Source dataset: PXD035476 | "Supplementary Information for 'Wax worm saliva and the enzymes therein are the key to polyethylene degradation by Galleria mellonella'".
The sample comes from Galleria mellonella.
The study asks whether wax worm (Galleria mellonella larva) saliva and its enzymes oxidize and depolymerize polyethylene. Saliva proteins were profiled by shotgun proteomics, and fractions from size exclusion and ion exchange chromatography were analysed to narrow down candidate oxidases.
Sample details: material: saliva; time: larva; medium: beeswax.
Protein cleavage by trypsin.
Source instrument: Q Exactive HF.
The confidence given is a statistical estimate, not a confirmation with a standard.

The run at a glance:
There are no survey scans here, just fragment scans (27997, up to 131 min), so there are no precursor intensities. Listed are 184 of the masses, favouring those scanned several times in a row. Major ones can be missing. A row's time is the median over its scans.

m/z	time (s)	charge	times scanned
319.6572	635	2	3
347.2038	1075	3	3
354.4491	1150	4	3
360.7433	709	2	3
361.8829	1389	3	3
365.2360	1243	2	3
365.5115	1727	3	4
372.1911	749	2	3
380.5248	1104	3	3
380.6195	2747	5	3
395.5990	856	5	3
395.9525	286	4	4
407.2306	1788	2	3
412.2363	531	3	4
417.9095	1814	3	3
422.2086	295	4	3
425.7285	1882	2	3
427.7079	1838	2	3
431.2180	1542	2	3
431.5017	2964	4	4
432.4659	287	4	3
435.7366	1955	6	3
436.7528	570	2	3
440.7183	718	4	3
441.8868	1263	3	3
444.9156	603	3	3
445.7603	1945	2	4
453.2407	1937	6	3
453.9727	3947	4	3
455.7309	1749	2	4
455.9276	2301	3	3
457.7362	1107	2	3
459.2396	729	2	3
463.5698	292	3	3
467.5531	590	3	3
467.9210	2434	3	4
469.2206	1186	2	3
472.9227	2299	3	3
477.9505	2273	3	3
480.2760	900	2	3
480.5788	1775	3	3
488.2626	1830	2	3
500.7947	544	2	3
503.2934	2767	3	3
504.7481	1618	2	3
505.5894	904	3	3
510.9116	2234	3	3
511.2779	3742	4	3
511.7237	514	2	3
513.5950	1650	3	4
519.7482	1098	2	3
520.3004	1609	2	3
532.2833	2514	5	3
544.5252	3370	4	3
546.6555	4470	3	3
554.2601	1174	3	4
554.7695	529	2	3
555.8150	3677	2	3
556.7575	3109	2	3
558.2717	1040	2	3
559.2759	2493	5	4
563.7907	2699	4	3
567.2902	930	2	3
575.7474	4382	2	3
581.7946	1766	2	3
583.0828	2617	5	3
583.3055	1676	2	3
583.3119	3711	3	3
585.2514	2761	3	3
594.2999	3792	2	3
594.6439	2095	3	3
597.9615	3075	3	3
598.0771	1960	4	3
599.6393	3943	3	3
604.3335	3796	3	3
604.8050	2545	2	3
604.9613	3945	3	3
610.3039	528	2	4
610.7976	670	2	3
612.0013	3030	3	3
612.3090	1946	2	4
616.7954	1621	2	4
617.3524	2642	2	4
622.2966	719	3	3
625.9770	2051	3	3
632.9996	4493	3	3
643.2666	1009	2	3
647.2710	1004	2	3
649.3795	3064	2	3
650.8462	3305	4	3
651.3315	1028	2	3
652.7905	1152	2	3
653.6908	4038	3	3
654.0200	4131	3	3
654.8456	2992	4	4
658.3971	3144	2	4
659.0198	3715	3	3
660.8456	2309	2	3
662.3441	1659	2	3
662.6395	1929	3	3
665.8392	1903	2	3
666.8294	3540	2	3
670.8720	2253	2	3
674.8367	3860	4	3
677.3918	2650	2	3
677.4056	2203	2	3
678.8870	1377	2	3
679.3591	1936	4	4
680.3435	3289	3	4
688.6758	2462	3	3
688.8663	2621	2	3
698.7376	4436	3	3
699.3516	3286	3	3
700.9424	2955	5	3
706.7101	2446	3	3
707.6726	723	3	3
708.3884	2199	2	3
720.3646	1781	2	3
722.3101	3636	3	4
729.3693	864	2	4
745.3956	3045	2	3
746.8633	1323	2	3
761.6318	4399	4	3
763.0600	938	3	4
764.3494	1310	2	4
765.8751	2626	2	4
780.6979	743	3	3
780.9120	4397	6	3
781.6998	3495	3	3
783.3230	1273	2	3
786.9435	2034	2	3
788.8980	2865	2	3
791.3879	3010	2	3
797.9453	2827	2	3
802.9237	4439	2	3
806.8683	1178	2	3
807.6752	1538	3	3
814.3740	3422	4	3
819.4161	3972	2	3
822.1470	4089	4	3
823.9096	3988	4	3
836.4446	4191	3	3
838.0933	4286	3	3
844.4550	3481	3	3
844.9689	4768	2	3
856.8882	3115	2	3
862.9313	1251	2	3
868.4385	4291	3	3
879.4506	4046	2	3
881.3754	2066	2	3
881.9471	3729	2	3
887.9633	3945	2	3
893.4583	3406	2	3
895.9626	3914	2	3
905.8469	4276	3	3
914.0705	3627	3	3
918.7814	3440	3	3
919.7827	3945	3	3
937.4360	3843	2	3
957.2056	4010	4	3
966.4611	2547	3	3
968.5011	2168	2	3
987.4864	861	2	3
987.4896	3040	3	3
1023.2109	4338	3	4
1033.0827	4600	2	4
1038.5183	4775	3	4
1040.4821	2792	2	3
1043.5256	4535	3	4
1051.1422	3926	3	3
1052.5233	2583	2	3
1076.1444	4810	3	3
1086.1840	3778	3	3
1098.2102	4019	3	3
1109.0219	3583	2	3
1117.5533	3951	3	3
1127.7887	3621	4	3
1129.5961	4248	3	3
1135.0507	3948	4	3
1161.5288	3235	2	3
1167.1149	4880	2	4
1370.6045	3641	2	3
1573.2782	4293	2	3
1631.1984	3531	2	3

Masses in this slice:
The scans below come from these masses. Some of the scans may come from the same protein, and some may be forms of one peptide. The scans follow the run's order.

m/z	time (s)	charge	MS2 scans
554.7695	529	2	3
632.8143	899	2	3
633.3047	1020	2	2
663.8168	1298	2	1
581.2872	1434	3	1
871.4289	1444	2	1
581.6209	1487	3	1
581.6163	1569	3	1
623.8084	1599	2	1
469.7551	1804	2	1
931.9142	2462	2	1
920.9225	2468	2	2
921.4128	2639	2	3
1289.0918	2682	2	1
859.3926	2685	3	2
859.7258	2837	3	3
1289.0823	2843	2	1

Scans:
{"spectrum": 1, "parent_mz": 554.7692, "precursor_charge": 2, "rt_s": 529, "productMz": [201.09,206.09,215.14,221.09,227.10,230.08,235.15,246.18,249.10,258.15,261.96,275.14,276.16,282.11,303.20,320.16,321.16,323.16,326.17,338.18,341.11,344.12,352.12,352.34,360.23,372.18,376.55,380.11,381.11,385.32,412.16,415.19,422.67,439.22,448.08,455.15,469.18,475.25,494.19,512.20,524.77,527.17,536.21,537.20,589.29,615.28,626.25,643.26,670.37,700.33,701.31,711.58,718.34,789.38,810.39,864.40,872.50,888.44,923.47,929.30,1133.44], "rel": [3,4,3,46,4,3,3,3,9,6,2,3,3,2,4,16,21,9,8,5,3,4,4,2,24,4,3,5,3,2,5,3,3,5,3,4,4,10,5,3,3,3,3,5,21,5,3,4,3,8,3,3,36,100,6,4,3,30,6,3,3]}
Shortlist: {"GYVAENDGGVK": "very high"}
Peak assignments: 201.09 (internal AE); 221.09 (b2); 230.08 (internal ND); 246.18 (y2); 303.20 (y3); 320.16 (b3); 344.12 (internal NDGG); 360.23 (y4); 475.25 (y5); 589.29 (y6); 700.33 (y7-18); 701.31 (y7-17); 718.34 (y7); 789.38 (y8); 888.44 (y9)

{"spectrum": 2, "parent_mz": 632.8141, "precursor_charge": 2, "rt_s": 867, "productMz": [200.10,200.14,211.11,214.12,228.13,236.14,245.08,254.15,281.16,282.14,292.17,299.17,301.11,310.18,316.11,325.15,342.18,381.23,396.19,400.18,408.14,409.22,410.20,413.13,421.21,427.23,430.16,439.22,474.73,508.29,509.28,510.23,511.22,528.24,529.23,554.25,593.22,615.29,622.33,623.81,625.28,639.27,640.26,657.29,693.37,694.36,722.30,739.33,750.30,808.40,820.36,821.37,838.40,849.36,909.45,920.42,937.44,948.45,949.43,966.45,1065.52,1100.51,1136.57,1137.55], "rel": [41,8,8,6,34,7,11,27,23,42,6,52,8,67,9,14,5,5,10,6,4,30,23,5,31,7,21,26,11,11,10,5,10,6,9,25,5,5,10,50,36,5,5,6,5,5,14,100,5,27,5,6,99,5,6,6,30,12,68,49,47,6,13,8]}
Shortlist: {"QAVQVNAN[+0.9840]EYK": "very high"}
Peak assignments: 200.10 (b2); 200.14 (internal VQ-28); 214.12 (internal VN); 228.13 (internal VQ); 245.08 (internal N[+0.9840]E); 281.16 (b3-18); 282.14 (b3-17); 292.17 (y2-18); 299.17 (b3); 301.11 (internal NAN[+0.9840]); 310.18 (y2); 316.11 (internal AN[+0.9840]E); 342.18 (internal QVN); 400.18 (internal VNAN[+0.9840]); 408.14 (internal N[+0.9840]EY); 409.22 (b4-18); 410.20 (b4-17); 421.21 (y3-18); 427.23 (b4); 430.16 (internal NAN[+0.9840]E); 439.22 (y3); 474.73 (y8-18^2); 508.29 (b5-18); 554.25 (y4); 622.33 (b6-18); 623.81 (precursor-18^2); 625.28 (y5); 693.37 (b7-18); 694.36 (b7-17); 722.30 (y6-17); 739.33 (y6); 808.40 (b8-18); 821.37 (y7-17); 838.40 (y7); 937.44 (b9-18); 948.45 (y8-18); 949.43 (y8-17); 966.45 (y8); 1065.52 (y9); 1100.51 (b10-18)

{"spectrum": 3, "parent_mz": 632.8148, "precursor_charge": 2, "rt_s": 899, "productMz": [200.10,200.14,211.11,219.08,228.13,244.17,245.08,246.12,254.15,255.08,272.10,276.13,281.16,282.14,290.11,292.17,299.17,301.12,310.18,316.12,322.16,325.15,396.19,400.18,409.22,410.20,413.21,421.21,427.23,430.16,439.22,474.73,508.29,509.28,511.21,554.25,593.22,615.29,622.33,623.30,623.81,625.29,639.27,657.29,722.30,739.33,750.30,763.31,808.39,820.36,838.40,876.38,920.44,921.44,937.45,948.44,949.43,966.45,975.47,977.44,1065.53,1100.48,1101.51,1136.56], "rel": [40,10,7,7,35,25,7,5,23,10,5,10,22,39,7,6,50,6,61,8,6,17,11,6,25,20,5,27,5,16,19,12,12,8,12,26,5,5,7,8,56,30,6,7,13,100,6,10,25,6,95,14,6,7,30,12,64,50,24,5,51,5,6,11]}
The same precursor as scan 2. Shared peaks include that scan's y2, y3, y4, y5, y6, y7, y8 and y9.
Shortlist: {"QAVQVNAN[+0.9840]EYK": "very high"}
Peak assignments: 200.10 (b2); 200.14 (internal VQ-28); 228.13 (internal VQ); 245.08 (internal N[+0.9840]E); 281.16 (b3-18); 282.14 (b3-17); 292.17 (y2-18); 299.17 (b3); 301.12 (internal NAN[+0.9840]); 310.18 (y2); 316.12 (internal AN[+0.9840]E); 400.18 (internal VNAN[+0.9840]); 409.22 (b4-18); 410.20 (b4-17); 413.21 (internal QVNA); 421.21 (y3-18); 427.23 (b4); 430.16 (internal NAN[+0.9840]E); 439.22 (y3); 474.73 (y8-18^2); 508.29 (b5-18); 554.25 (y4); 622.33 (b6-18); 623.81 (precursor-18^2); 625.29 (y5); 722.30 (y6-17); 739.33 (y6); 808.39 (b8-18); 838.40 (y7); 937.45 (b9-18); 948.44 (y8-18); 949.43 (y8-17); 966.45 (y8); 1065.53 (y9); 1136.56 (y10)

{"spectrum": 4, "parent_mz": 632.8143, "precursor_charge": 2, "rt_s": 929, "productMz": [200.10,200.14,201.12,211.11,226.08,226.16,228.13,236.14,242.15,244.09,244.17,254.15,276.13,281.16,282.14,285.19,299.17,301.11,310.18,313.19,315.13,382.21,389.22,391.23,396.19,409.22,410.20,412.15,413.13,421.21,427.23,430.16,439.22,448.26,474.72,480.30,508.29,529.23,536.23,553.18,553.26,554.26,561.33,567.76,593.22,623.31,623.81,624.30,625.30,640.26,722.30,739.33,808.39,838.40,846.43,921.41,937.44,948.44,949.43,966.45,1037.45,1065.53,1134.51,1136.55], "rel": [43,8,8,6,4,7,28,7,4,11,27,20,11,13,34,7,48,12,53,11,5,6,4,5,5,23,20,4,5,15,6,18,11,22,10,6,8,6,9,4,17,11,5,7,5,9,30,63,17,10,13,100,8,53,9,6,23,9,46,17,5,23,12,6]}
Same precursor as scan 2. A modification may sit on another residue here, which would move the fragments between the two sites. The peaks in common include scan 2's b3, b4, y2, y3, y6, y7, y8 and y9.
Shortlist: {"QAVQVN[+0.9840]ANEYK": "very high"}
Peak assignments: 200.10 (b2); 200.14 (internal VQ-28); 226.08 (internal NE-18); 228.13 (internal VQ); 244.09 (internal NE); 281.16 (b3-18); 282.14 (b3-17); 299.17 (b3); 301.11 (internal N[+0.9840]AN); 310.18 (y2); 315.13 (internal ANE); 409.22 (b4-18); 410.20 (b4-17); 421.21 (y3-18); 427.23 (b4); 430.16 (internal N[+0.9840]ANE); 439.22 (y3); 474.72 (y8-18^2); 508.29 (b5-18); 536.23 (y4-17); 553.26 (y4); 623.31 (b6-18); 623.81 (precursor-18^2); 624.30 (y5); 722.30 (y6-17); 739.33 (y6); 808.39 (b8-18); 838.40 (y7); 937.44 (b9-18); 948.44 (y8-18); 949.43 (y8-17); 966.45 (y8); 1065.53 (y9); 1136.55 (y10)

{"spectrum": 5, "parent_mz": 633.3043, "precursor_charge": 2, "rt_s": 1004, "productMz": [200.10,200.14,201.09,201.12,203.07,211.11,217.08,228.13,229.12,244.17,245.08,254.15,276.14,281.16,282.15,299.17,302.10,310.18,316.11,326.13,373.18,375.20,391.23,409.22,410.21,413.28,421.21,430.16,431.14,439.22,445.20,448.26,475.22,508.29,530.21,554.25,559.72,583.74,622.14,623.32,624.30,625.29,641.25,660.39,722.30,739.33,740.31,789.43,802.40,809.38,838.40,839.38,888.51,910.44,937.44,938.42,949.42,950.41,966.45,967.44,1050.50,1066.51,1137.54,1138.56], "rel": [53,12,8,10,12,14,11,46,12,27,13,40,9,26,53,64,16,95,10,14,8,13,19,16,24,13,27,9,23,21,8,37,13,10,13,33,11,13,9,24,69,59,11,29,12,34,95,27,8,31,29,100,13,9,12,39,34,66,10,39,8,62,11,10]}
Against scan 3, this peptide measures about 0.98 Da heavier. The peaks in common include scan 3's b2, b3, y2, y3, y4 and y5. Moved by the same mass: scan 3's y6 to 740.31, y7 to 839.38, y8 to 967.44, y9 to 1066.51, y10 to 1137.54.
Shortlist: {"QAVQVN[+0.9840]AN[+0.9840]EYK": "very high"}
Peak assignments: 200.10 (b2); 200.14 (internal VQ-28); 217.08 (internal N[+0.9840]E-28); 228.13 (internal VQ); 245.08 (internal N[+0.9840]E); 281.16 (b3-18); 282.15 (b3-17); 299.17 (b3); 302.10 (internal N[+0.9840]AN[+0.9840]); 310.18 (y2); 316.11 (internal AN[+0.9840]E); 409.22 (b4-18); 410.21 (b4-17); 421.21 (y3-18); 431.14 (internal N[+0.9840]AN[+0.9840]E); 439.22 (y3); 475.22 (y8-18^2); 508.29 (b5-18); 554.25 (y4); 623.32 (b6-18); 624.30 (precursor-18^2); 625.29 (y5); 722.30 (y6-18); 740.31 (y6); 809.38 (b8-18); 839.38 (y7); 938.42 (b9-18); 949.42 (y8-18); 950.41 (y8-17); 967.44 (y8); 1066.51 (y9); 1137.54 (y10)

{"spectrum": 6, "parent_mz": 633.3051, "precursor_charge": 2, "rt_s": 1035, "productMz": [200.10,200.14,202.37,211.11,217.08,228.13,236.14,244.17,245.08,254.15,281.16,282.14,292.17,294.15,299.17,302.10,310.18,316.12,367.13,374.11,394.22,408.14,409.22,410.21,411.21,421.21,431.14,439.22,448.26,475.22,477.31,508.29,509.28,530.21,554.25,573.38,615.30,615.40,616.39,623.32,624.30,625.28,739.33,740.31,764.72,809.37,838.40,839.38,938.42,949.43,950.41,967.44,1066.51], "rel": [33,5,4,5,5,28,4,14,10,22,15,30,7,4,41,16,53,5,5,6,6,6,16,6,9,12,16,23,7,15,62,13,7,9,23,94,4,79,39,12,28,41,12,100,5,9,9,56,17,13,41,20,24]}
The same precursor as scan 5. Shared peaks include scan 5's y2, y3, y4, y5, y6, y7, y8 and y9.
Shortlist: {"QAVQVN[+0.9840]AN[+0.9840]EYK": "very high"}
Peak assignments: 200.10 (b2); 200.14 (internal VQ-28); 217.08 (internal N[+0.9840]E-28); 228.13 (internal VQ); 245.08 (internal N[+0.9840]E); 281.16 (b3-18); 282.14 (b3-17); 292.17 (y2-18); 299.17 (b3); 302.10 (internal N[+0.9840]AN[+0.9840]); 310.18 (y2); 316.12 (internal AN[+0.9840]E); 408.14 (internal N[+0.9840]EY); 409.22 (b4-18); 421.21 (y3-18); 431.14 (internal N[+0.9840]AN[+0.9840]E); 439.22 (y3); 475.22 (y8-18^2); 508.29 (b5-18); 554.25 (y4); 623.32 (b6-18); 624.30 (precursor-18^2); 625.28 (y5); 740.31 (y6); 839.38 (y7); 938.42 (b9-18); 949.43 (y8-18); 950.41 (y8-17); 967.44 (y8); 1066.51 (y9)

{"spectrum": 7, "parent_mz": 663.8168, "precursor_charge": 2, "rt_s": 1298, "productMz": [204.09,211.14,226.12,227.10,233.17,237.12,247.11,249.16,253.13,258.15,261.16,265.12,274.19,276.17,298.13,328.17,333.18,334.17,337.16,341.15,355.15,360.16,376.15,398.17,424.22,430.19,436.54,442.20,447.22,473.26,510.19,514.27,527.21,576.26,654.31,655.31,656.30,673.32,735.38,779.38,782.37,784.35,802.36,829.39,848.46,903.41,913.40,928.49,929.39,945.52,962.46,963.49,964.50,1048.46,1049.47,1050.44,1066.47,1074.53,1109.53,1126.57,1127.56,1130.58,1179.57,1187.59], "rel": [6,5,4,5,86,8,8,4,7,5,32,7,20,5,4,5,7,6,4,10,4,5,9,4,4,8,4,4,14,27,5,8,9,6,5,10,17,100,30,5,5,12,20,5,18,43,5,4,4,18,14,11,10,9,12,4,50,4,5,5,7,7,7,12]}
Shortlist: {"FLYTEPENGEK": "very high"}
Peak assignments: 227.10 (internal EP); 233.17 (a2); 237.12 (internal YT-28); 247.11 (internal YT-18); 258.15 (y2-18); 261.16 (b2); 265.12 (internal YT); 333.18 (y3); 337.16 (y6^2); 341.15 (internal PEN); 398.17 (internal PENG); 424.22 (b3); 430.19 (y4-17); 447.22 (y4); 527.21 (internal PENGE); 576.26 (y5); 654.31 (b5); 655.31 (precursor-17^2); 656.30 (y6-17); 673.32 (y6); 784.35 (y7-18); 802.36 (y7); 903.41 (y8); 1048.46 (y9-18); 1066.47 (y9)

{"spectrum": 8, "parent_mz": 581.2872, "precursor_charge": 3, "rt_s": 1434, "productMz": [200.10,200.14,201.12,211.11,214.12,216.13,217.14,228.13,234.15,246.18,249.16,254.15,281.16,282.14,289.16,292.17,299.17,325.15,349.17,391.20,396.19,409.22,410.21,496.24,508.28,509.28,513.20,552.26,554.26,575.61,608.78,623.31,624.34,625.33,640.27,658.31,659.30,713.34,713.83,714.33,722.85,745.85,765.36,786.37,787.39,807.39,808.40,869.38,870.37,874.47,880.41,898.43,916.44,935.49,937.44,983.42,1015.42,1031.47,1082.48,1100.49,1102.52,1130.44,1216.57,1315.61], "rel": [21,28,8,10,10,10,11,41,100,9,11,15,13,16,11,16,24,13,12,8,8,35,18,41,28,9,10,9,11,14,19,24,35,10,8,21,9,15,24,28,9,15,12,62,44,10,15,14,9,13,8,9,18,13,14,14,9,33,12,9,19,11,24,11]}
Compared with scan 6, the neutral mass is about 476.24 Da heavier. The peaks in common include scan 6's b2 and b3. Shifted by that mass: scan 6's y7 to 1315.61 (y11 here).
Shortlist: {"QAVQVNAN[+0.9840]EYKFDSK": "very high"}
Peak assignments: 200.10 (b2); 200.14 (internal VQ-28); 214.12 (internal VN); 216.13 (y2-18); 228.13 (internal VQ); 234.15 (y2); 281.16 (b3-18); 282.14 (b3-17); 292.17 (internal YK); 299.17 (b3); 349.17 (y3); 391.20 (internal KFD); 409.22 (b4-18); 410.21 (b4-17); 496.24 (y4); 508.28 (b5-18); 554.26 (internal YKFD); 575.61 (precursor-17^3); 608.78 (y10^2); 623.31 (b6-17); 624.34 (y5); 658.31 (y11^2); 713.34 (y12-18^2); 713.83 (y12-17^2); 714.33 (y12-17^2 iso1); 745.85 (b13-18^2); 807.39 (y14^2); 808.40 (b8-18); 898.43 (y7-18); 916.44 (y7); 937.44 (b9-18); 1031.47 (y8); 1100.49 (b10-18); 1102.52 (y9); 1315.61 (y11)

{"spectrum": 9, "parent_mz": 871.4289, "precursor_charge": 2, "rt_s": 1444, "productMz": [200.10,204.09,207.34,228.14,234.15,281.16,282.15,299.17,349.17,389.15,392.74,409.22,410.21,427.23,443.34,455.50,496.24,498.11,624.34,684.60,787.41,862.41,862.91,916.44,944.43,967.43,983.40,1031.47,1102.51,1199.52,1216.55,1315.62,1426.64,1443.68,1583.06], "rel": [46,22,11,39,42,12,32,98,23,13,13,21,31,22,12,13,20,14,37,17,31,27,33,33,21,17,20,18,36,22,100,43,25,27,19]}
Same neutral mass as scan 8, in a different charge state and at about the same time. Shared peaks include scan 8's y2, y3, y4, y5, y7, y8, y9 and y11.
Shortlist: {"QAVQVNAN[+0.9840]EYKFDSK": "very high"}
Peak assignments: 200.10 (b2); 228.14 (internal VQ); 234.15 (y2); 281.16 (b3-18); 282.15 (b3-17); 299.17 (b3); 349.17 (y3); 409.22 (b4-18); 410.21 (b4-17); 427.23 (b4); 496.24 (y4); 624.34 (y5); 787.41 (y6); 862.41 (precursor-18^2); 862.91 (precursor-17^2); 916.44 (y7); 1031.47 (y8); 1102.51 (y9); 1199.52 (y10-17); 1216.55 (y10); 1315.62 (y11); 1426.64 (y12-17); 1443.68 (y12)

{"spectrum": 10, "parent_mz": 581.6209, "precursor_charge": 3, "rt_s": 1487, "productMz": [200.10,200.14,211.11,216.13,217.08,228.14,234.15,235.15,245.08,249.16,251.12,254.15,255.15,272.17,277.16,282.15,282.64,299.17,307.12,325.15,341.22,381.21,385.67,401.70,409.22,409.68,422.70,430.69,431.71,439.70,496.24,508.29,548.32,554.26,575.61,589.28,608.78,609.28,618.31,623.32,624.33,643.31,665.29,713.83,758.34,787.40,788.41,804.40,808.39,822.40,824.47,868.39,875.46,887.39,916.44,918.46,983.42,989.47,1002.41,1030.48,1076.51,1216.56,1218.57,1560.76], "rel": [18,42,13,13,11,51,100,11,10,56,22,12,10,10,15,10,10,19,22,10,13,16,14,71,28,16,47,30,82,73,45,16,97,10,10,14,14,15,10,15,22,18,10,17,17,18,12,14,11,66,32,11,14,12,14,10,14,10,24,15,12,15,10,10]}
Shortlist: {"QAVQVN[+0.9840]ANEYKFDSK selected as M+1": "high"}
Peak assignments: 200.10 (b2); 216.13 (y2-18); 234.15 (y2); 282.15 (b3-17); 299.17 (b3); 409.22 (b4-18); 496.24 (y4); 508.29 (b5-18); 554.26 (internal YKFD); 575.61 (precursor-17^3); 608.78 (y10^2); 609.28 (y10^2 iso1); 623.32 (b6-18); 624.33 (y5); 713.83 (y12-17^2); 787.40 (y6); 808.39 (b8-18); 916.44 (y7); 1030.48 (y8); 1216.56 (y10)

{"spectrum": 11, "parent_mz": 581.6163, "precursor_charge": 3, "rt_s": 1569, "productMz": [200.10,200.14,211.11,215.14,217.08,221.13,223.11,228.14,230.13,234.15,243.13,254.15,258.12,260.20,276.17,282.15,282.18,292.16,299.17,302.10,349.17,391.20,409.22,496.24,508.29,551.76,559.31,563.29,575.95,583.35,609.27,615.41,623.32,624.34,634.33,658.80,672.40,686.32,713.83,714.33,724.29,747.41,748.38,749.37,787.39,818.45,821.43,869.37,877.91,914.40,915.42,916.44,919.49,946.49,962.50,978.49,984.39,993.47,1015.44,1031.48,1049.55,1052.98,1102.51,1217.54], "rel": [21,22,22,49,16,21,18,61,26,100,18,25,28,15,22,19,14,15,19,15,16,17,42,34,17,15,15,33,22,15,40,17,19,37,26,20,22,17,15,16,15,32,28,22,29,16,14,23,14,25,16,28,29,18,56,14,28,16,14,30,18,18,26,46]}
Relative to scan 9, this peptide measures about 0.98 Da heavier. The peaks in common include scan 9's y2, y3, y4, y5, y6, y7, y8 and y9. Moved by the same mass: scan 9's y10 to 1217.54.
Shortlist: {"QAVQVN[+0.9840]AN[+0.9840]EYKFDSK": "very high"}
Peak assignments: 200.10 (b2); 234.15 (y2); 282.15 (b3-17); 299.17 (b3); 302.10 (internal N[+0.9840]AN[+0.9840]); 349.17 (y3); 391.20 (internal KFD); 409.22 (b4-18); 496.24 (y4); 508.29 (b5-18); 551.76 (y9^2); 609.27 (y10^2); 623.32 (b6-18); 624.34 (y5); 658.80 (y11^2); 713.83 (y12-18^2); 714.33 (y12-17^2); 787.39 (y6); 916.44 (y7); 1031.48 (y8); 1102.51 (y9); 1217.54 (y10)

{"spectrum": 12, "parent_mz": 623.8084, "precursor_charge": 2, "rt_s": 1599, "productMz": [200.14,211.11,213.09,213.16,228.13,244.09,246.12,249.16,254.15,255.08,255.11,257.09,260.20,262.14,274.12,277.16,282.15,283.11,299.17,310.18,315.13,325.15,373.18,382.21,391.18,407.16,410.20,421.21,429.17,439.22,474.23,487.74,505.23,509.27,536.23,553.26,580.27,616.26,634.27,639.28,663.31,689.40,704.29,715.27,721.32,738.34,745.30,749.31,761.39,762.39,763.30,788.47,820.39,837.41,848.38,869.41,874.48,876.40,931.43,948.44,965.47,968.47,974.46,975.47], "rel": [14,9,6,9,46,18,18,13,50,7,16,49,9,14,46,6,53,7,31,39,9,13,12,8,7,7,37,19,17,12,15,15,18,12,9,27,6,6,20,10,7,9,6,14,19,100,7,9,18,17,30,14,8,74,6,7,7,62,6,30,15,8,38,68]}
Against scan 4, this peptide measures about 18.01 Da lighter. Recurring here: scan 4's y2, y3 and y4.
Shortlist: {"[-17.0265]-QAVQVNANEYK": "very high"}
Peak assignments: 254.15 (a3); 282.15 (b3); 299.17 (internal AVQ); 310.18 (y2); 315.13 (internal ANE); 382.21 (a4); 407.16 (internal NEY); 410.20 (b4); 421.21 (y3-18); 429.17 (internal NANE); 439.22 (y3); 474.23 (y8-18^2); 509.27 (b5); 536.23 (y4-17); 553.26 (y4); 721.32 (y6-17); 738.34 (y6); 820.39 (y7-17); 837.41 (y7); 948.44 (y8-17); 965.47 (y8)

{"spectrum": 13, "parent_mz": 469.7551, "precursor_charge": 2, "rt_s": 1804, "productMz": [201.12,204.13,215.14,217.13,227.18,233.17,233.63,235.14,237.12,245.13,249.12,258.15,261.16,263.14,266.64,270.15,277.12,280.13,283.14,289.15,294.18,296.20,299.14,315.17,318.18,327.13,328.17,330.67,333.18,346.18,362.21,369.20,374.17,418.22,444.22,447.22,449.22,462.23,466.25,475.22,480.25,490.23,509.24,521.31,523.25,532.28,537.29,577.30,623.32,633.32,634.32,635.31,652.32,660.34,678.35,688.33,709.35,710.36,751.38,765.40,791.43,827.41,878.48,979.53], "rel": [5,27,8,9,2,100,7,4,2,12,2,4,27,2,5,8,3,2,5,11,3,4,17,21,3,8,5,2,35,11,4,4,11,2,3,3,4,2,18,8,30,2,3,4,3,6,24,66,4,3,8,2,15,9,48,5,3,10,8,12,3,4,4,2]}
Shortlist: {"FITPFEK[+57.0215]": "moderate", "FITPFE[+57.0215]K": "very low"}
Peak assignments under the best match: 204.13 (y1); 215.14 (internal IT); 217.13 (internal PF-28); 233.17 (a2); 245.13 (internal PF); 249.12 (internal FE-28); 261.16 (b2); 277.12 (internal FE); 289.15 (y4^2); 315.17 (y2-18); 328.17 (internal TPF-18); 330.67 (y5-18^2); 333.18 (y2); 346.18 (internal TPF); 362.21 (b3); 374.17 (internal PFE); 475.22 (internal TPFE); 480.25 (y3); 577.30 (y4); 660.34 (y5-18); 678.35 (y5); 791.43 (y6)

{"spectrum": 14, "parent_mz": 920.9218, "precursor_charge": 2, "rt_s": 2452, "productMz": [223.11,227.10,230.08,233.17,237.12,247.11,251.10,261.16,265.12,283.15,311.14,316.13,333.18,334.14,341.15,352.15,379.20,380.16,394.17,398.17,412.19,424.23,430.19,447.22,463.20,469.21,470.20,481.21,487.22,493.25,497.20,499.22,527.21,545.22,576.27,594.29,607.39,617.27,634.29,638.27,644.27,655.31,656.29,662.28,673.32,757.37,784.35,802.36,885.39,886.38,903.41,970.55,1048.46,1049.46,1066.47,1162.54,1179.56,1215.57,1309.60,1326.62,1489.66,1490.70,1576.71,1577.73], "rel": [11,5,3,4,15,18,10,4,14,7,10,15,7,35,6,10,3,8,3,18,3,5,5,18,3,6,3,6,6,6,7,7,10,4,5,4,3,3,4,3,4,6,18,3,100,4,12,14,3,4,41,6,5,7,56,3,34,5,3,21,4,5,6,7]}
Relative to scan 7, this peptide measures about 514.21 Da heavier. Recurring here: that scan's y3, y4, y6, y7, y8 and y9.
Shortlist: {"YTSYFLYTEPENGEK": "very high"}
Peak assignments: 223.11 (internal SY-28); 227.10 (internal EP); 233.17 (internal FL-28); 237.12 (a2); 247.11 (b2-18); 251.10 (internal SY); 261.16 (internal FL); 265.12 (b2); 283.15 (internal YF-28); 311.14 (internal YF); 333.18 (y3); 334.14 (b3-18); 341.15 (internal PEN); 352.15 (b3); 380.16 (internal SYF-18); 398.17 (internal SYF); 424.23 (internal YFL); 430.19 (y4-17); 447.22 (y4); 497.20 (b4-18); 499.22 (internal TSYF); 527.21 (internal PENGE); 634.29 (a5); 644.27 (b5-18); 655.31 (y6-18); 656.29 (y6-17); 662.28 (b5); 673.32 (y6); 784.35 (y7-18); 802.36 (y7); 885.39 (y8-18); 886.38 (y8-17); 903.41 (y8); 1048.46 (y9-18); 1049.46 (y9-18 iso1); 1066.47 (y9); 1162.54 (y10-17); 1179.56 (y10); 1309.60 (y11-17); 1326.62 (y11); 1576.71 (y13)

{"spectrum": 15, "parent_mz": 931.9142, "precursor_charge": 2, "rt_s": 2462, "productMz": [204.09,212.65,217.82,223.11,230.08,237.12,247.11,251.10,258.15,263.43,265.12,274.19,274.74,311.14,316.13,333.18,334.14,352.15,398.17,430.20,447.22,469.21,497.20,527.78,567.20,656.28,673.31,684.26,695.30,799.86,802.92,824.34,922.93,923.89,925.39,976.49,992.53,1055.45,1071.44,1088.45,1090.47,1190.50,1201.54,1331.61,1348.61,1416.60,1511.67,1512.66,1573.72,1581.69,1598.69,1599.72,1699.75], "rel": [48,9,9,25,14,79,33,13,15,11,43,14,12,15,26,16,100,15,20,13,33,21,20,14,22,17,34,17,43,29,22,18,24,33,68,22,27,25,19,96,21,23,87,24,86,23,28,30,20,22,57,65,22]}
Relative to scan 14, the neutral mass is about 21.98 Da heavier. Shared peaks include that scan's b2, b3, y3, y4 and y6. Shifted by that mass: that scan's y7 to 824.34, y8 to 925.39, y9 to 1088.45, y10 to 1201.54, y11 to 1348.61.
Shortlist: {"YTSYFLYTEPENGEK, carrying a sodium ion in place of a proton (+21.982 Da) at an undetermined site": "high"}
Peak assignments: 223.11 (internal SY-28); 237.12 (a2); 247.11 (b2-18); 251.10 (internal SY); 258.15 (y2-18); 265.12 (b2); 311.14 (internal YF); 333.18 (y3); 334.14 (b3-18); 352.15 (b3); 398.17 (internal SYF); 430.20 (y4-17); 447.22 (y4); 497.20 (b4-18); 673.31 (y6); 799.86 (y13^2); 824.34 (y7); 925.39 (y8); 1088.45 (y9); 1190.50 (b9); 1201.54 (y10); 1348.61 (y11); 1416.60 (b11); 1511.67 (y12); 1512.66 (y12 iso1); 1581.69 (y13-17); 1699.75 (y14)

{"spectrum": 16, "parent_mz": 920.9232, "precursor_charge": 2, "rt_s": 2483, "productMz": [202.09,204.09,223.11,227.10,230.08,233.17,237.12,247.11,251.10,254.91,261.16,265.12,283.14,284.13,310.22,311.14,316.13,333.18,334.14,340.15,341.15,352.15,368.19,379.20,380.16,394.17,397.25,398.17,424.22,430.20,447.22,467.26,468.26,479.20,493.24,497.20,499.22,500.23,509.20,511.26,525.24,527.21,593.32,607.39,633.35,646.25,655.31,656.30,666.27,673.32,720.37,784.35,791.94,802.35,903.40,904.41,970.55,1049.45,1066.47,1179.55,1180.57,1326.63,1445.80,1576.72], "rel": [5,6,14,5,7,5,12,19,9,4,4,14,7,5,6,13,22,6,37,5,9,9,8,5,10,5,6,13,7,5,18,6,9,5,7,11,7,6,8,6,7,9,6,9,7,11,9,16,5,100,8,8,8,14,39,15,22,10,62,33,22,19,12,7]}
Same precursor as scan 14. The peaks in common include scan 14's y4, y6, y7, y8, y9, y10, y11 and y13.
Shortlist: {"YTSYFLYTEPENGEK": "very high"}
Peak assignments: 223.11 (internal SY-28); 227.10 (internal EP); 233.17 (internal FL-28); 237.12 (a2); 247.11 (b2-18); 251.10 (internal SY); 261.16 (internal FL); 265.12 (b2); 283.14 (internal YF-28); 311.14 (internal YF); 333.18 (y3); 334.14 (b3-18); 341.15 (internal PEN); 352.15 (b3); 380.16 (internal SYF-18); 398.17 (internal SYF); 424.22 (internal YFL); 430.20 (y4-17); 447.22 (y4); 497.20 (b4-18); 499.22 (internal TSYF); 511.26 (internal SYFL); 527.21 (internal PENGE); 655.31 (y6-18); 656.30 (y6-17); 673.32 (y6); 784.35 (y7-18); 802.35 (y7); 903.40 (y8); 1049.45 (y9-17); 1066.47 (y9); 1179.55 (y10); 1326.63 (y11); 1576.72 (y13)

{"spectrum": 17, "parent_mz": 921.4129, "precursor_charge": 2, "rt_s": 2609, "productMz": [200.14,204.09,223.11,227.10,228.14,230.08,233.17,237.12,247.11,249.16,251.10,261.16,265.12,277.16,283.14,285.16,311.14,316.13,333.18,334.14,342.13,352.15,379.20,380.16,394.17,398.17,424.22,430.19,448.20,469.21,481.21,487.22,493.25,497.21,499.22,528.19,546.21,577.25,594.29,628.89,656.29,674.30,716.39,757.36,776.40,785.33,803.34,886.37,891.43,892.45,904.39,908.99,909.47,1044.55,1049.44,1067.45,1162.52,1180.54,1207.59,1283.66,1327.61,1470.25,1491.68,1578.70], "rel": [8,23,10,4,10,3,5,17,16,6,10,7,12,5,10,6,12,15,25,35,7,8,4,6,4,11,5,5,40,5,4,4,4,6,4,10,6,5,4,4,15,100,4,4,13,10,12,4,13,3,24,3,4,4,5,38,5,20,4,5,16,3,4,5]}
Relative to scan 16, this peptide measures about 0.98 Da heavier. Recurring here: that scan's b2, b3 and y3. Moved by the same mass: that scan's y4 to 448.20, y6 to 674.30, y7 to 803.34, y8 to 904.39, y9 to 1067.45.
Shortlist: {"YTSYFLYTEPEN[+0.9840]GEK": "very high"}
Peak assignments: 223.11 (internal SY-28); 227.10 (internal EP); 233.17 (internal FL-28); 237.12 (a2); 247.11 (b2-18); 249.16 (internal LY-28); 251.10 (internal SY); 261.16 (internal FL); 265.12 (b2); 277.16 (internal LY); 283.14 (internal YF-28); 311.14 (internal YF); 333.18 (y3); 334.14 (b3-18); 342.13 (internal PEN[+0.9840]); 352.15 (b3); 380.16 (internal SYF-18); 398.17 (internal SYF); 424.22 (internal YFL); 430.19 (y4-18); 448.20 (y4); 497.21 (b4-18); 499.22 (internal TSYF); 528.19 (internal PEN[+0.9840]GE); 577.25 (y5); 656.29 (y6-18); 674.30 (y6); 757.36 (b6-18); 785.33 (y7-18); 803.34 (y7); 886.37 (y8-18); 904.39 (y8); 1049.44 (y9-18); 1067.45 (y9); 1162.52 (y10-18); 1180.54 (y10); 1327.61 (y11)

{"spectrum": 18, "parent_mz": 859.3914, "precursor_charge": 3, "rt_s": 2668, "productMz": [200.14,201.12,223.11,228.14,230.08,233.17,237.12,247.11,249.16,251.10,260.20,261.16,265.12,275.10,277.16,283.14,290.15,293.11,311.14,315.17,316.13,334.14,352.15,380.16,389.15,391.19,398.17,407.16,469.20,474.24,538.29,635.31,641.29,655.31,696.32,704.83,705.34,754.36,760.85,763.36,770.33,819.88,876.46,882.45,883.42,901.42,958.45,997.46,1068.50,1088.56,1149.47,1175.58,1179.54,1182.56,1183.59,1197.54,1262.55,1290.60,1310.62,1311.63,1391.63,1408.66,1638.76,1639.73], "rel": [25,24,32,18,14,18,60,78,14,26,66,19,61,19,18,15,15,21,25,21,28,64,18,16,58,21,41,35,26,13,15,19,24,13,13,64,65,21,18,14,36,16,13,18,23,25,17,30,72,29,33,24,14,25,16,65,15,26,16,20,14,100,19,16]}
Compared with scan 16, this peptide measures about 735.32 Da heavier. Shared peaks include that scan's b2 and b3. Shifted by that mass: scan 16's y3 to 1068.50 (y9 here), y4 to 1182.56 (y10 here), y6 to 1408.66 (y12 here).
Shortlist: {"YTSYFLYTEPENGEKSEYDLK": "high"}
Peak assignments: 223.11 (internal SY-28); 233.17 (internal FL-28); 237.12 (a2); 247.11 (b2-18); 249.16 (internal LY-28); 251.10 (internal SY); 260.20 (y2); 261.16 (internal FL); 265.12 (b2); 275.10 (internal EY-18); 277.16 (internal LY); 283.14 (internal YF-28); 293.11 (internal EY); 311.14 (internal YF); 315.17 (internal GEK); 334.14 (b3-18); 352.15 (b3); 380.16 (internal SYF-18); 398.17 (internal SYF); 538.29 (y4); 655.31 (internal PENGEK); 696.32 (y12-17^2); 704.83 (y12^2); 705.34 (y12^2 iso1); 754.36 (y6); 760.85 (y13-17^2); 819.88 (y14^2); 882.45 (y7); 901.42 (y15^2); 1068.50 (y9); 1182.56 (y10); 1311.63 (y11); 1391.63 (y12-17); 1408.66 (y12); 1638.76 (y14)

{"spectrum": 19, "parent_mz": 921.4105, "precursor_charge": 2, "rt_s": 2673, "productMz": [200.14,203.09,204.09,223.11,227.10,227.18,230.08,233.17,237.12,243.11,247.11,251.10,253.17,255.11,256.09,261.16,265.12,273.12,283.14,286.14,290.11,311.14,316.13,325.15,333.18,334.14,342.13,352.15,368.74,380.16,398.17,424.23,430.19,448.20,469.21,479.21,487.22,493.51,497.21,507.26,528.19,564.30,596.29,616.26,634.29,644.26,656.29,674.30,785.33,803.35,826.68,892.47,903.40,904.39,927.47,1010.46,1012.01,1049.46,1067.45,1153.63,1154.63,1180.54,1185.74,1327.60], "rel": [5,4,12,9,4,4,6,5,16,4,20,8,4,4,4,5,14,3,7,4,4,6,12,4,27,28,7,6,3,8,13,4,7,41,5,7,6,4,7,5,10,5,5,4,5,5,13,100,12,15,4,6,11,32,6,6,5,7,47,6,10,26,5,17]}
The same precursor as scan 17. Recurring here: scan 17's y3, y4, y6, y7, y8, y9, y10 and y11.
Shortlist: {"YTSYFLYTEPEN[+0.9840]GEK": "very high"}
Peak assignments: 223.11 (internal SY-28); 227.10 (internal EP); 233.17 (internal FL-28); 237.12 (a2); 247.11 (b2-18); 251.10 (internal SY); 261.16 (internal FL); 265.12 (b2); 283.14 (internal YF-28); 311.14 (internal YF); 333.18 (y3); 334.14 (b3-18); 342.13 (internal PEN[+0.9840]); 352.15 (b3); 380.16 (internal SYF-18); 398.17 (internal SYF); 424.23 (internal YFL); 430.19 (y4-18); 448.20 (y4); 497.21 (b4-18); 528.19 (internal PEN[+0.9840]GE); 656.29 (y6-18); 674.30 (y6); 785.33 (y7-18); 803.35 (y7); 904.39 (y8); 1067.45 (y9); 1180.54 (y10); 1327.60 (y11)

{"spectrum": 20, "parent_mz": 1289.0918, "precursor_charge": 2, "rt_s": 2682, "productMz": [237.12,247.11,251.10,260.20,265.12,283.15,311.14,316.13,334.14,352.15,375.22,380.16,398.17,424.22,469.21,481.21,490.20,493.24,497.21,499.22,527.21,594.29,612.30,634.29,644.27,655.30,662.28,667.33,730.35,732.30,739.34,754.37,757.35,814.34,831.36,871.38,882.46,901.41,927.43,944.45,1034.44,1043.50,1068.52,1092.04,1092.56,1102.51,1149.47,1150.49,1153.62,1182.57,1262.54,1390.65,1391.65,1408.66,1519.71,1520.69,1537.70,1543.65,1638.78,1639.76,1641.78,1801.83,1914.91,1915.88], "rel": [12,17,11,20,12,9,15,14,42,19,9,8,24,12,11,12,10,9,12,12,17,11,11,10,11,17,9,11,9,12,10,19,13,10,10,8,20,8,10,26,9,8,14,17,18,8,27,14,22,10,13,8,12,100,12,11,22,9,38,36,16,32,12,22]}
Shortlist: {"YTSYFLYTEPENGEKSEYDLK selected as M+1": "very high"}
Peak assignments: 237.12 (a2); 247.11 (b2-18); 251.10 (internal SY); 260.20 (y2); 265.12 (b2); 283.15 (internal YF-28); 311.14 (internal YF); 334.14 (b3-18); 352.15 (b3); 375.22 (y3); 380.16 (internal SYF-18); 398.17 (internal SYF); 424.22 (internal YFL); 497.21 (b4-18); 499.22 (internal TSYF); 527.21 (internal PENGE); 634.29 (a5); 644.27 (b5-18); 655.30 (internal PENGEK); 662.28 (b5); 667.33 (y5); 754.37 (y6); 757.35 (b6-18); 882.46 (y7); 901.41 (y15^2); 1068.52 (y9); 1182.57 (y10); 1390.65 (y12-18); 1391.65 (y12-17); 1408.66 (y12); 1519.71 (y13-18); 1520.69 (y13-17); 1537.70 (y13); 1801.83 (y15); 1914.91 (y16)

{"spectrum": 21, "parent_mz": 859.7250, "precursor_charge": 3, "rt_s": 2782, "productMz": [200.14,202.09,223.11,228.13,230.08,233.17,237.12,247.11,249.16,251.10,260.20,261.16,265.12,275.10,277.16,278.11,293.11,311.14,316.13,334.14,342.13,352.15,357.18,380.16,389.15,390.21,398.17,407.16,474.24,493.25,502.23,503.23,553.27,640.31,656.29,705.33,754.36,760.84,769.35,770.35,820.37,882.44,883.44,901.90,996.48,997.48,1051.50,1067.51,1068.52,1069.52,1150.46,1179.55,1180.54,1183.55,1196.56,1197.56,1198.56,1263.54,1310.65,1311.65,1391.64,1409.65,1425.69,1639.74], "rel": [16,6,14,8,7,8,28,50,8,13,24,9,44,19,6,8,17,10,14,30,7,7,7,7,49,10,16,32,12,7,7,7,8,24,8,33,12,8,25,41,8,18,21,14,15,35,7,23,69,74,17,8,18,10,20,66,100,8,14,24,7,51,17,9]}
Relative to scan 18, this peptide measures about 1.00 Da heavier. Shared peaks include scan 18's b2, b3, y2, y6 and y9. Shifted by that mass, divided by the ion's charge: that scan's y10 to 1183.55, y12 to 1409.65, y12^2 to 705.33, y14 to 1639.74, y14^2 to 820.37.
Shortlist: {"YTSYFLYTEPEN[+0.9840]GEKSEYDLK": "very high"}
Peak assignments: 223.11 (internal SY-28); 233.17 (internal FL-28); 237.12 (a2); 247.11 (b2-18); 249.16 (internal LY-28); 251.10 (internal SY); 260.20 (y2); 261.16 (internal FL); 265.12 (b2); 275.10 (internal EY-18); 277.16 (internal LY); 293.11 (internal EY); 311.14 (internal YF); 334.14 (b3-18); 342.13 (internal PEN[+0.9840]); 352.15 (b3); 380.16 (internal SYF-18); 398.17 (internal SYF); 656.29 (internal PEN[+0.9840]GEK); 705.33 (y12^2); 754.36 (y6); 760.84 (y13-18^2); 820.37 (y14^2); 901.90 (y15^2); 1051.50 (y9-17); 1068.52 (y9); 1069.52 (y9 iso1); 1183.55 (y10); 1391.64 (y12-18); 1409.65 (y12); 1639.74 (y14)

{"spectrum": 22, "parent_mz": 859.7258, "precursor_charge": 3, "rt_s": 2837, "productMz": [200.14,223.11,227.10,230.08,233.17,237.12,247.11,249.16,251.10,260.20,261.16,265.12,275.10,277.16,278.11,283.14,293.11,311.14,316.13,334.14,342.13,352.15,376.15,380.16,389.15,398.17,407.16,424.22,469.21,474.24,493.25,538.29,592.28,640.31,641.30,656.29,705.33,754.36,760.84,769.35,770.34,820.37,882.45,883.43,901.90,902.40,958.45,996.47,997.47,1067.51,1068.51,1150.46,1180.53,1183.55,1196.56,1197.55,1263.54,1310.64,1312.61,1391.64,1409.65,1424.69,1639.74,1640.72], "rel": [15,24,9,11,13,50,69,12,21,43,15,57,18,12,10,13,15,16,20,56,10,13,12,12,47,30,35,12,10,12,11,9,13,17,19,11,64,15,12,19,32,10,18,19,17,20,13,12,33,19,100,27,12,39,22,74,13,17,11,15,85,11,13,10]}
The same precursor as scan 21. Shared peaks include that scan's y6, y9, y10, y12, y12^2, y14, y14^2 and y15^2.
Shortlist: {"YTSYFLYTEPEN[+0.9840]GEKSEYDLK": "very high"}
Peak assignments: 223.11 (internal SY-28); 227.10 (internal EP); 233.17 (internal FL-28); 237.12 (a2); 247.11 (b2-18); 249.16 (internal LY-28); 251.10 (internal SY); 260.20 (y2); 261.16 (internal FL); 265.12 (b2); 275.10 (internal EY-18); 277.16 (internal LY); 283.14 (internal YF-28); 293.11 (internal EY); 311.14 (internal YF); 334.14 (b3-18); 342.13 (internal PEN[+0.9840]); 352.15 (b3); 380.16 (internal SYF-18); 398.17 (internal SYF); 424.22 (internal YFL); 538.29 (y4); 592.28 (y10^2); 656.29 (internal PEN[+0.9840]GEK); 705.33 (y12^2); 754.36 (y6); 760.84 (y13-18^2); 820.37 (y14^2); 882.45 (y7); 901.90 (y15^2); 902.40 (y15^2 iso1); 958.45 (y16^2); 1068.51 (y9); 1183.55 (y10); 1312.61 (y11); 1391.64 (y12-18); 1409.65 (y12); 1639.74 (y14)

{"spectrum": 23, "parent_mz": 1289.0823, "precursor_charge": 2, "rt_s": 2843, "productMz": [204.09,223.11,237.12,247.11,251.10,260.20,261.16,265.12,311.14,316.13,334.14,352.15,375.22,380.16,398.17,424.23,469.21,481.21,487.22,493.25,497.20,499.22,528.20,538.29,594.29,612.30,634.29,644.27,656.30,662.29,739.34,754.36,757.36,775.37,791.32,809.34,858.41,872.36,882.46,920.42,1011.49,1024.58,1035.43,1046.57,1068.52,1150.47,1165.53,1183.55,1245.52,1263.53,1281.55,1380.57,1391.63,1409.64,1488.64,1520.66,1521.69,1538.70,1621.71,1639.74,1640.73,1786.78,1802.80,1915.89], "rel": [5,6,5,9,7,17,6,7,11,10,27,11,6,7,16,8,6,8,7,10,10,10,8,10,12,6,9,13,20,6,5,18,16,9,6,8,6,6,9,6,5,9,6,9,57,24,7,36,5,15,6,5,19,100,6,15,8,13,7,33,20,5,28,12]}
Same neutral mass as scan 21, in a different charge state. The peaks in common include that scan's b2, b3, y2, y6, y9, y10, y12 and y14.
Shortlist: {"YTSYFLYTEPEN[+0.9840]GEKSEYDLK": "very high"}
Peak assignments: 223.11 (internal SY-28); 237.12 (a2); 247.11 (b2-18); 251.10 (internal SY); 260.20 (y2); 261.16 (internal FL); 265.12 (b2); 311.14 (internal YF); 334.14 (b3-18); 352.15 (b3); 375.22 (y3); 380.16 (internal SYF-18); 398.17 (internal SYF); 424.23 (internal YFL); 497.20 (b4-18); 499.22 (internal TSYF); 538.29 (y4); 634.29 (a5); 644.27 (b5-18); 662.29 (b5); 754.36 (y6); 757.36 (b6-18); 775.37 (b6); 882.46 (y7); 920.42 (b7-18); 1011.49 (y8); 1068.52 (y9); 1150.47 (b19-18^2); 1165.53 (y10-18); 1183.55 (y10); 1391.63 (y12-18); 1409.64 (y12); 1520.66 (y13-18); 1538.70 (y13); 1621.71 (y14-18); 1639.74 (y14); 1802.80 (y15); 1915.89 (y16)

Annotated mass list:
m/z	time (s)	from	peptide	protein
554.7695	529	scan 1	GYVAENDGGVK	Apolipophorin isoform X1 (A0A6J1X726)
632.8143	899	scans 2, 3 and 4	QAVQVNAN[+0.9840]EYK	Apolipophorin isoform X1 (A0A6J1X726)
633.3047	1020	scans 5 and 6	QAVQVN[+0.9840]AN[+0.9840]EYK	Apolipophorin isoform X1 (A0A6J1X726)
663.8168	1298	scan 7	FLYTEPENGEK	Apolipophorin isoform X1 (A0A6J1X726)
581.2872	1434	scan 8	QAVQVNAN[+0.9840]EYKFDSK	Apolipophorin isoform X1 (A0A6J1X726)
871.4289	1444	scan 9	QAVQVNAN[+0.9840]EYKFDSK	Apolipophorin isoform X1 (A0A6J1X726)
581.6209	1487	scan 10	QAVQVN[+0.9840]ANEYKFDSK selected as M+1	Apolipophorin isoform X1 (A0A6J1X726)
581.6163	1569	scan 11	QAVQVN[+0.9840]AN[+0.9840]EYKFDSK	Apolipophorin isoform X1 (A0A6J1X726)
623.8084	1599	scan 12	[-17.0265]-QAVQVNANEYK	Apolipophorin isoform X1 (A0A6J1X726)
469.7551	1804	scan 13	FITPFEK[+57.0215] (uncertain)	Apolipophorin isoform X1 (A0A6J1X726), if the peptide is right
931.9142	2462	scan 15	YTSYFLYTEPENGEK plus a sodium ion in place of a proton (+21.982 Da), site not determined	Apolipophorin isoform X1 (A0A6J1X726)
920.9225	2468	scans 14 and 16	YTSYFLYTEPENGEK	Apolipophorin isoform X1 (A0A6J1X726)
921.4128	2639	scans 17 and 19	YTSYFLYTEPEN[+0.9840]GEK	Apolipophorin isoform X1 (A0A6J1X726)
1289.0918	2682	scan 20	YTSYFLYTEPENGEKSEYDLK selected as M+1	Apolipophorin isoform X1 (A0A6J1X726)
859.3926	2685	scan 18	YTSYFLYTEPENGEKSEYDLK	Apolipophorin isoform X1 (A0A6J1X726)
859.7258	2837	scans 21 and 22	YTSYFLYTEPEN[+0.9840]GEKSEYDLK	Apolipophorin isoform X1 (A0A6J1X726)
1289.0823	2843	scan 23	YTSYFLYTEPEN[+0.9840]GEKSEYDLK	Apolipophorin isoform X1 (A0A6J1X726)

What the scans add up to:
- Scans 1, 2, 3, 4, 5, 6, 7, 8, 9, 10, 11, 12, 14, 15, 16, 17, 18, 19, 20, 21, 22 and 23: 6 peptides of Apolipophorin isoform X1 (LOC113521068, A0A6J1X726). These scans cover residues 1715-1761 of its 3305 residues. Scan 13 may belong here too.